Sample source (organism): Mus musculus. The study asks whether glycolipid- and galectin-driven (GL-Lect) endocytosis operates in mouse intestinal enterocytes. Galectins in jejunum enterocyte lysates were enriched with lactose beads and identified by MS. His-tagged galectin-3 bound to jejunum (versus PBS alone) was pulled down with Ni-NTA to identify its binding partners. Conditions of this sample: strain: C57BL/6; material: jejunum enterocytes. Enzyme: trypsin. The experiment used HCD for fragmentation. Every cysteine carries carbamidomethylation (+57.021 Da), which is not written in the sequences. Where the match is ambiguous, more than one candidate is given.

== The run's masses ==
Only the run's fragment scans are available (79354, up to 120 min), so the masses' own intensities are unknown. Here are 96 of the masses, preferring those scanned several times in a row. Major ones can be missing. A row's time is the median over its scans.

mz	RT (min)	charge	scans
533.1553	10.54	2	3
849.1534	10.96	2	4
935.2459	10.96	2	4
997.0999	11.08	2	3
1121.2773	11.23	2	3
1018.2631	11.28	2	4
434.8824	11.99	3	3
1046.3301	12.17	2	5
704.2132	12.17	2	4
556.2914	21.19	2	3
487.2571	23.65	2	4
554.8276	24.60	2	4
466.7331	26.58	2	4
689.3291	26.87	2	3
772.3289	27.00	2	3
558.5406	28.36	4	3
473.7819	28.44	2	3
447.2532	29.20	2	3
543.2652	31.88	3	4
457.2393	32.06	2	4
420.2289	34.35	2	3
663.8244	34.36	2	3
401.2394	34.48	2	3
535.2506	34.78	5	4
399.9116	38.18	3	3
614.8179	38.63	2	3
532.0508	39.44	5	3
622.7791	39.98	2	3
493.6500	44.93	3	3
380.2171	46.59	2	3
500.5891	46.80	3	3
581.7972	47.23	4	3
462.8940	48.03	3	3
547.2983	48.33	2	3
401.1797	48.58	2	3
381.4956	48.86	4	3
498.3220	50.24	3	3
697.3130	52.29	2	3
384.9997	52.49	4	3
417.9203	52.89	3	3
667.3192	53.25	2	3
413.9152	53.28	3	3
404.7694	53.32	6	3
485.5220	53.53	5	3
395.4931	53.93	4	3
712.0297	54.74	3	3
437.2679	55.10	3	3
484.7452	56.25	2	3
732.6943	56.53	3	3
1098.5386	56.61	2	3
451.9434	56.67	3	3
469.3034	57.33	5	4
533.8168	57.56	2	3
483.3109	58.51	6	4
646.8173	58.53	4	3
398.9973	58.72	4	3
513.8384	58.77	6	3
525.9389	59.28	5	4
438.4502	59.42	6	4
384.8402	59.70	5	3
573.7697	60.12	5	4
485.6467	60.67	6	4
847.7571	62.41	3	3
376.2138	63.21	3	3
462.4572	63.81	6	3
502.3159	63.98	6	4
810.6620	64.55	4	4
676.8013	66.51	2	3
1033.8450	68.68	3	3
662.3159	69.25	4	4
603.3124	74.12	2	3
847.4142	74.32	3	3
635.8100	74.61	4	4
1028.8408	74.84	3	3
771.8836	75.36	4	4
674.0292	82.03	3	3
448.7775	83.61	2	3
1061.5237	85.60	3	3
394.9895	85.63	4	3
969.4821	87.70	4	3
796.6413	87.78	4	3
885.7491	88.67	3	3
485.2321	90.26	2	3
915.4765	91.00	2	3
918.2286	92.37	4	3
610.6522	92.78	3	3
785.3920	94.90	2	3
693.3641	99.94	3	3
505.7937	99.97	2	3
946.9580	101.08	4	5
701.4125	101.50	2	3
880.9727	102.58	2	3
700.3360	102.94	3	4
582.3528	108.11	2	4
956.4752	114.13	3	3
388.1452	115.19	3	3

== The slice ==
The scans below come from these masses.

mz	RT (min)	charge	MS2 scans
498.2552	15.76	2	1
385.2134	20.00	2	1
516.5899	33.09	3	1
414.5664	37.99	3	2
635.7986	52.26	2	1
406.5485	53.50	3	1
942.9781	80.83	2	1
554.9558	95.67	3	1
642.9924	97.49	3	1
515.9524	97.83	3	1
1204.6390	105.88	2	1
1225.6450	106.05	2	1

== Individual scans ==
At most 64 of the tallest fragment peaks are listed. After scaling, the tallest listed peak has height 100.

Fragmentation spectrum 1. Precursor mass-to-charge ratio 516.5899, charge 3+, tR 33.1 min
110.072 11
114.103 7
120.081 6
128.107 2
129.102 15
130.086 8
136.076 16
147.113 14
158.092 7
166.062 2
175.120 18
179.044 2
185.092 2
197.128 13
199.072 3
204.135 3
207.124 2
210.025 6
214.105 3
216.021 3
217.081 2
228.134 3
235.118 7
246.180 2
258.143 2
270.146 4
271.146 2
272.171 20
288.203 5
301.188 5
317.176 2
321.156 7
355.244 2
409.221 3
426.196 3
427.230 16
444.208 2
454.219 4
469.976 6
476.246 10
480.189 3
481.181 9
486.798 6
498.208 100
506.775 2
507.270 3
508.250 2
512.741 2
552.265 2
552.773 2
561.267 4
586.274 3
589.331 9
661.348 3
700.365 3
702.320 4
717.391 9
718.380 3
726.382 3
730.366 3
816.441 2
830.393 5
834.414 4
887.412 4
Likeliest peptide: [+42.0106]-IRDPHGPFAACHK [more likely than not]
Explained peaks: y1 147.11 | y3 444.21 | y5 586.27 | y7 830.39 | y8 887.41 | y9++ 512.74 | y10++ 561.27 | b3 427.23 | b5 661.35 | b10++ 552.77 | y1-H2O 129.10 | y1-NH3 130.09 | y4-NH3 498.21 | b3-H2O 409.22 | b9-H2O++ 508.25 | a1 128.11 | int PH-CO 207.12 | int PH 235.12 | immonium H 110.07 | immonium F 120.08

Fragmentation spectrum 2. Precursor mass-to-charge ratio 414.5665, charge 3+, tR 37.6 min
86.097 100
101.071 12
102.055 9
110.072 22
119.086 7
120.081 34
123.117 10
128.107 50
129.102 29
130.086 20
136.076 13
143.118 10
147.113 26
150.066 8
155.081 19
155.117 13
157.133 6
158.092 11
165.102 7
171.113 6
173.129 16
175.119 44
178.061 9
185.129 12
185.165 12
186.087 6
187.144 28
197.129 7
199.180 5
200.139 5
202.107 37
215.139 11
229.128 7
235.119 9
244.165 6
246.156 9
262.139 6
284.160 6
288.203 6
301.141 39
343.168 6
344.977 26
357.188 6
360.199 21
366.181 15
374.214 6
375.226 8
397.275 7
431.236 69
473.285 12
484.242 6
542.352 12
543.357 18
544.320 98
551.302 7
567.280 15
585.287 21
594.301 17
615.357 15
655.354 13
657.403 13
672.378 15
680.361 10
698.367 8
Likeliest peptide: QERRQQQLR [less likely]; TLAGDVKTSPPR [less likely]
More than one sequence is compatible with the scan.
Explained peaks for the leading candidate: y1 175.12 | y2 288.20 | y4 544.32 | y5 672.38 | b5 698.37 | y1-NH3 158.09 | y5-NH3 655.35 | b5-H2O 680.36 | a1 101.07 | immonium L/I 86.10 | immonium E 102.06

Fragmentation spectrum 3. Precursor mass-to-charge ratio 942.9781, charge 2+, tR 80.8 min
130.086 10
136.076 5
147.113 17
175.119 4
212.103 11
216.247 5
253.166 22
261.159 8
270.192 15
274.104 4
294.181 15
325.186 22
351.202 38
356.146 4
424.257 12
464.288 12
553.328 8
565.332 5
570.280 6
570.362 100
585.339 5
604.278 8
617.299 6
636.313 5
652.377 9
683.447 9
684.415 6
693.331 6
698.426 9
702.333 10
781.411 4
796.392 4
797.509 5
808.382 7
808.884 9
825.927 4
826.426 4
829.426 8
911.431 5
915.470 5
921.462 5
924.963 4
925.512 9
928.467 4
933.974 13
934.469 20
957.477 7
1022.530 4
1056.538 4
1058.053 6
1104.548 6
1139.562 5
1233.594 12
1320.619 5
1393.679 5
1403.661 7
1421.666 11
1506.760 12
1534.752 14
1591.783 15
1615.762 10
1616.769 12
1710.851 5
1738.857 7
Likeliest peptide: IRPGEFEQFESTIGFK [almost certain]
Explained peaks: y1 147.11 | y2 294.18 | y3 351.20 | y4 464.29 | y5 565.33 | y7 781.41 | y8 928.47 | y9 1056.54 | y14 1615.76 | y14++ 808.38 | b2 270.19 | b7 829.43 | b8 957.48 | b9 1104.55 | b10 1233.59 | b10++ 617.30 | b11 1320.62 | b12 1421.67 | b13 1534.75 | b14 1591.78 | b14++ 796.39 | b15 1738.86 | y1-NH3 130.09 | b2-NH3 253.17 | b12-H2O 1403.66 | b12-H2O++ 702.33 | a12 1393.68 | a13 1506.76 | a15 1710.85 | parent-H2O++ 933.97 | parent-NH3++ 934.47 | y14++ iso1 808.88 | y14 iso1 1616.77

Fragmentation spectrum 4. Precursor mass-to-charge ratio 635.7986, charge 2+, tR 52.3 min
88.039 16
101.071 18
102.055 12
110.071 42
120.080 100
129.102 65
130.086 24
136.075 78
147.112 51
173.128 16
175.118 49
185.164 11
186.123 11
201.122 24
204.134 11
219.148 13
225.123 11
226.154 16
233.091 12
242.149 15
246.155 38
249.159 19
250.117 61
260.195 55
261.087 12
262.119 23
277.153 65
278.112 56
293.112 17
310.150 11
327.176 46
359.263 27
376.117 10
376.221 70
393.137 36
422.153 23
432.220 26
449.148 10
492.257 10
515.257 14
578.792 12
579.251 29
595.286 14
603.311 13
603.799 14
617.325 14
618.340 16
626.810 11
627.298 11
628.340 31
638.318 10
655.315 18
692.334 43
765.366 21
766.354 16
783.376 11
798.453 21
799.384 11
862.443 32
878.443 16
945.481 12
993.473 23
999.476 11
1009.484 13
Likeliest peptide: FNM[+15.9949]GLLM[+15.9949]GEAR [almost certain]
Explained peaks: y1 175.12 | y2 246.16 | y4 432.22 | y8 862.44 | y9 1009.48 | b2 262.12 | b5 579.25 | b6 692.33 | y5-CH4SO 515.26 | y6-CH4SO 628.34 | y9-CH4SO 945.48 | b4-NH3 449.15 | parent-CH4SO++ 603.80 | parent-NH3++ 627.30 | immonium E 102.06 | immonium F 120.08

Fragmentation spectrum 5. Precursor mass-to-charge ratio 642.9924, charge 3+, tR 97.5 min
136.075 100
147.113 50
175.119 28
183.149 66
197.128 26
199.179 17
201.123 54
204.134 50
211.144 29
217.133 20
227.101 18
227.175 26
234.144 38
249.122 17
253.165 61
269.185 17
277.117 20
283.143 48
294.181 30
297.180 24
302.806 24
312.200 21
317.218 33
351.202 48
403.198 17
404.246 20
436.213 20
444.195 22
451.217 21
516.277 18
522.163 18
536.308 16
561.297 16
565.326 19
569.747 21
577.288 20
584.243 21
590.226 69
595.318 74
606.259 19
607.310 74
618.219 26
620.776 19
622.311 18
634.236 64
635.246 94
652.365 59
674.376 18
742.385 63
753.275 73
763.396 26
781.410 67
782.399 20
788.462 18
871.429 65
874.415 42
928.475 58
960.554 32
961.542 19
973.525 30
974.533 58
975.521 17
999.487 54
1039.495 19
Compared with scan 3, this peptide measures about 42.01 Da heavier. Recurring here: that scan's y1, y2, y3, y7 and y8. Shifted by that mass: that scan's b2 to 312.20, b7 to 871.43, b8 to 999.49.
Likeliest peptide: [+42.0106]-IRPGEFEQFESTIGFK [more likely than not]
Explained peaks: y1 147.11 | y2 294.18 | y3 351.20 | y6 652.37 | y7 781.41 | y8 928.48 | b2 312.20 | b5 595.32 | b6 742.39 | b7 871.43 | b7++ 436.21 | b8 999.49 | y7-H2O 763.40

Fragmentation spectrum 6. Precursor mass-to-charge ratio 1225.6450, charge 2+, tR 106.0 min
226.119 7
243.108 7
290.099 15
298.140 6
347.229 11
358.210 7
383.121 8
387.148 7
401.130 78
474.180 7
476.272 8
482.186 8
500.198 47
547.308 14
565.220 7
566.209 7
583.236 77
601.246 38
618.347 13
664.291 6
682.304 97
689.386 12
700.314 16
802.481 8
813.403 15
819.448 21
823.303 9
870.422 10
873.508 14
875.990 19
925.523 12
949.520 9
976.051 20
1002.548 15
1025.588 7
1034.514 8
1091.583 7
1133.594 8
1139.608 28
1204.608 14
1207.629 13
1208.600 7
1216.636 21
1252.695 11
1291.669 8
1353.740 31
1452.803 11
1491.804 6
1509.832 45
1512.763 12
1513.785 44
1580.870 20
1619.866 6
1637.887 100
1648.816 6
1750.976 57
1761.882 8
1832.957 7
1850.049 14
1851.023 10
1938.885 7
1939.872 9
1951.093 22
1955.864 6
Likeliest peptide: [+42.0106]-DDQVTVIGAGVTLHEALAAAESLK [highly likely]
Explained peaks: y3 347.23 | y4 476.27 | y5 547.31 | y6 618.35 | y7 689.39 | y9 873.51 | y10 1002.55 | y11 1139.61 | y12 1252.70 | y13 1353.74 | y14 1452.80 | y15 1509.83 | y16 1580.87 | y17 1637.89 | y17++ 819.45 | y18 1750.98 | y18++ 875.99 | y19 1850.05 | y19++ 925.52 | y20 1951.09 | y20++ 976.05 | y21++ 1025.59 | b3 401.13 | b4 500.20 | b5 601.25 | b6 700.31 | b7 813.40 | b8 870.42 | b16 1648.82 | b17 1761.88 | b18 1832.96 | y15-H2O 1491.80 | y17-H2O 1619.87 | b3-H2O 383.12 | b4-H2O 482.19 | b5-H2O 583.24 | b6-H2O 682.30 | parent-H2O++ 1216.64

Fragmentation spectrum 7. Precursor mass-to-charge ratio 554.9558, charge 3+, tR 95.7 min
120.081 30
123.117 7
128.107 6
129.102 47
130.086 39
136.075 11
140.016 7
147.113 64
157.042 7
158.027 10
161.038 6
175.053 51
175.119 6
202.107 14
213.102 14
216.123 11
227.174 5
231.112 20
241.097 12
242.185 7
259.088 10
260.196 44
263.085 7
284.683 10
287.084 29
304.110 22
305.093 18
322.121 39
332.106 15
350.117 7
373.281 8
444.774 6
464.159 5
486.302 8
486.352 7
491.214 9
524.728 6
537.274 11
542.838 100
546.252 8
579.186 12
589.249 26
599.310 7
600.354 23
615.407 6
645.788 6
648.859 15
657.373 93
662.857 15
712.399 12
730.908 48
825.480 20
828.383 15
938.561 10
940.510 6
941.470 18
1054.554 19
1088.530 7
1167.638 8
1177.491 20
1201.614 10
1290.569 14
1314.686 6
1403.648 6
Likeliest peptide: [+42.0106]-CFNDLRAEELLLK [highly likely]
Explained peaks: y1 147.11 | y2 260.20 | y3 373.28 | y5 615.41 | y8++ 486.30 | y9++ 542.84 | y10++ 600.35 | y11++ 657.37 | y12++ 730.91 | b2 350.12 | b3 464.16 | b4 579.19 | b8++ 524.73 | b9 1177.49 | b9++ 589.25 | b10 1290.57 | b10++ 645.79 | b11 1403.65 | y1-H2O 129.10 | y1-NH3 130.09 | y2-H2O 242.19 | y11-NH3++ 648.86 | b2-H2O 332.11 | a1 175.05 | a2 322.12 | int LL 227.17 | immonium F 120.08

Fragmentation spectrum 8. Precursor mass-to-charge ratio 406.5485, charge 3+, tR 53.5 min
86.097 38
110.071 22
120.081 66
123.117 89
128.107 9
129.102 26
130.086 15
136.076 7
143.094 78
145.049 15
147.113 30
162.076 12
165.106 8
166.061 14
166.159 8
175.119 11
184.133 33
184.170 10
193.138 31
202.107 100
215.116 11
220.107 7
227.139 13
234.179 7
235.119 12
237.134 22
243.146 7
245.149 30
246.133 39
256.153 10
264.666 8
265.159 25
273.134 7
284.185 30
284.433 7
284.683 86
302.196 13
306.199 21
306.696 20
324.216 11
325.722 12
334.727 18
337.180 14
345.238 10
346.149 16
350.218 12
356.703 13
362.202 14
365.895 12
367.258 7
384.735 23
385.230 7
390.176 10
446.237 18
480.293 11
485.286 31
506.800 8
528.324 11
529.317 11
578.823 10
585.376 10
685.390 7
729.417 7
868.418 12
Likeliest peptide: LVHPDFFSQK [highly likely]
Explained peaks: y1 147.11 | y3 362.20 | y7 868.42 | b3 350.22 | y1-H2O 129.10 | y1-NH3 130.09 | y4-H2O++ 246.13 | immonium L/I 86.10 | immonium H 110.07 | immonium F 120.08

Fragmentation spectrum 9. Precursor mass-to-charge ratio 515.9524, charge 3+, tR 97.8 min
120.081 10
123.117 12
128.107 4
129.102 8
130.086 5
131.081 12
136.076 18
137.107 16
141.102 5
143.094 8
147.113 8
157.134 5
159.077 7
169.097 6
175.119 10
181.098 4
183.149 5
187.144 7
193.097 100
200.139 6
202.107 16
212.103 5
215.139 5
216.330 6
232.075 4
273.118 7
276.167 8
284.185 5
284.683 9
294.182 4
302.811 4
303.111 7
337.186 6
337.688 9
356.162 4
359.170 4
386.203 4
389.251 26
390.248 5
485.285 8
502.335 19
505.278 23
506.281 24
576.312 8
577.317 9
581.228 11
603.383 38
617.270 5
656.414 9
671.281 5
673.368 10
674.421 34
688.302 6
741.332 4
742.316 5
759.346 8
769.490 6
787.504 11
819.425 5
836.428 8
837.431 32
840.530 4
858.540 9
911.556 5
Likeliest peptide: SANLCAAALATILTR [almost certain]
Explained peaks: y1 175.12 | y2 276.17 | y3 389.25 | y4 502.34 | y5 603.38 | y6 674.42 | y7 787.50 | y8 858.54 | b2 159.08 | b3 273.12 | b4 386.20 | b6 617.27 | b7 688.30 | b8 759.35 | y6-H2O 656.41 | y7-H2O 769.49 | y8-H2O 840.53 | b7-NH3 671.28 | b8-H2O 741.33 | b8-NH3 742.32 | a2 131.08 | int CAA 303.11

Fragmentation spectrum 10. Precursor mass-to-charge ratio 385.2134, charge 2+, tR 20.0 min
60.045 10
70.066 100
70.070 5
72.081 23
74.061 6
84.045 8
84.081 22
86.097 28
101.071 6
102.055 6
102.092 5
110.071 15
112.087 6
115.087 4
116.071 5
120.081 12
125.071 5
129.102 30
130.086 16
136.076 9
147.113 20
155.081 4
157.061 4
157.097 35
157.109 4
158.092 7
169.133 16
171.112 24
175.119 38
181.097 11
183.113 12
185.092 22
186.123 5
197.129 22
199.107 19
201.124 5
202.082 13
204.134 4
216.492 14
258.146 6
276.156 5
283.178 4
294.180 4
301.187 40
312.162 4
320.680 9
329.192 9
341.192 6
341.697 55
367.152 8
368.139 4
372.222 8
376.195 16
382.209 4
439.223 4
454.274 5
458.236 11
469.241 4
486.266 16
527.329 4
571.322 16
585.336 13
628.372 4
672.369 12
Likeliest peptide: SPVNAPGK [almost certain]
Explained peaks: y1 147.11 | y2 204.13 | y3 301.19 | y4 372.22 | y5 486.27 | y6 585.34 | y7++ 341.70 | b2 185.09 | b5 469.24 | y1-H2O 129.10 | y1-NH3 130.09 | y2-H2O 186.12 | y3-H2O 283.18 | a1 60.05 | a2 157.10 | int PG 155.08 | int PV-CO 169.13 | int PV 197.13 | int PVNA 382.21 | immonium P 70.07 | immonium V 72.08 | immonium K-NH3 84.08

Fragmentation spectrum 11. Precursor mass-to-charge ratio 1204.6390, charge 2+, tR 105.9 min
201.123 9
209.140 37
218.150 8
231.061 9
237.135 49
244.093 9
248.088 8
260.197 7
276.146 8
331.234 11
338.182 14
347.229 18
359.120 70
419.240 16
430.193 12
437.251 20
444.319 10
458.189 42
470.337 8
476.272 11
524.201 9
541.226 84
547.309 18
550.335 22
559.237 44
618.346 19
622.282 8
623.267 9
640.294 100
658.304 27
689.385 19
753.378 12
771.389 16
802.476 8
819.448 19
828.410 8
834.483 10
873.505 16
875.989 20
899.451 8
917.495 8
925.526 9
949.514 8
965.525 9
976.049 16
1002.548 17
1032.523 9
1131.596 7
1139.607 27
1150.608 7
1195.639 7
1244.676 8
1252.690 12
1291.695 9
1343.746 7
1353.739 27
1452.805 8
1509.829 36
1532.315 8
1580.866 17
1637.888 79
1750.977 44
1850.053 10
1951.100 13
Against scan 6, this peptide measures about 42.01 Da lighter. Shared peaks include that scan's y17, y17++, y18, y18++, y19, y19++, y20 and y20++. Moved by the same mass: that scan's b3 to 359.12, b4 to 458.19, b5 to 559.24, b6 to 658.30, b7 to 771.39.
Likeliest peptide: DDQVTVIGAGVTLHEALAAAESLK [almost certain]
Explained peaks: y2 260.20 | y3 347.23 | y4 476.27 | y5 547.31 | y6 618.35 | y7 689.39 | y8 802.48 | y9 873.51 | y10 1002.55 | y11 1139.61 | y12 1252.69 | y13 1353.74 | y14 1452.81 | y15 1509.83 | y16 1580.87 | y17 1637.89 | y17++ 819.45 | y18 1750.98 | y18++ 875.99 | y19 1850.05 | y19++ 925.53 | y20 1951.10 | y20++ 976.05 | b2 231.06 | b3 359.12 | b4 458.19 | b5 559.24 | b6 658.30 | b7 771.39 | b8 828.41 | b9 899.45 | b23++ 1131.60 | b5-H2O 541.23 | b6-H2O 640.29 | b7-H2O 753.38 | a4 430.19 | parent-H2O++ 1195.64 | int VT 201.12 | int DQ 244.09

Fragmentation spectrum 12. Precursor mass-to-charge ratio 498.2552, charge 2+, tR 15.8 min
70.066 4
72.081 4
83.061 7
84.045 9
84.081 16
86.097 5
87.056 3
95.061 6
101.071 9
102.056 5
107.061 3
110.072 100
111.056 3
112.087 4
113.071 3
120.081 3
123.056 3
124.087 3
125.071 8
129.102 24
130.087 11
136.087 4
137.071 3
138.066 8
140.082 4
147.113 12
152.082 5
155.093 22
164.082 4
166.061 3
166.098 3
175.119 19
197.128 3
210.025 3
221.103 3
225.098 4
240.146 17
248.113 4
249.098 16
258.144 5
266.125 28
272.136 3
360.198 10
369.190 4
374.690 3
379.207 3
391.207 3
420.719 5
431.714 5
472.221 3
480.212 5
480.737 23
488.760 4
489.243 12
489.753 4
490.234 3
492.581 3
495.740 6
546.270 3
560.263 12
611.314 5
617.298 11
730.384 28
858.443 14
Likeliest peptide: HQLQEANR [almost certain]
Explained peaks: y1 175.12 | y3 360.20 | y4 489.24 | y5 617.30 | y6 730.38 | y7 858.44 | b2 266.13 | b3 379.21 | y2-NH3 272.14 | y4-NH3 472.22 | y7-H2O++ 420.72 | b2-H2O 248.11 | b2-NH3 249.10 | b4-NH3 490.23 | immonium E-H2O 84.05 | immonium L/I 86.10 | immonium N 87.06 | immonium Q 101.07 | immonium E 102.06 | immonium H 110.07 | immonium R-NH3 112.09

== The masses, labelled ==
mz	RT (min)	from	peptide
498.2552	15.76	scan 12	HQLQEANR
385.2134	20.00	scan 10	SPVNAPGK
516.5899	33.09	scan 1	[+42.0106]-IRDPHGPFAACHK (uncertain)
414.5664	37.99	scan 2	QERRQQQLR (only a guess)
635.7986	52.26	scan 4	FNM[+15.9949]GLLM[+15.9949]GEAR
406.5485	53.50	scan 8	LVHPDFFSQK
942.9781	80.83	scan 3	IRPGEFEQFESTIGFK
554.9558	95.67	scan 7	[+42.0106]-CFNDLRAEELLLK
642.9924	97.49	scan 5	[+42.0106]-IRPGEFEQFESTIGFK (uncertain)
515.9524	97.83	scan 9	SANLCAAALATILTR
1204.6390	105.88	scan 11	DDQVTVIGAGVTLHEALAAAESLK
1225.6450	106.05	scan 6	[+42.0106]-DDQVTVIGAGVTLHEALAAAESLK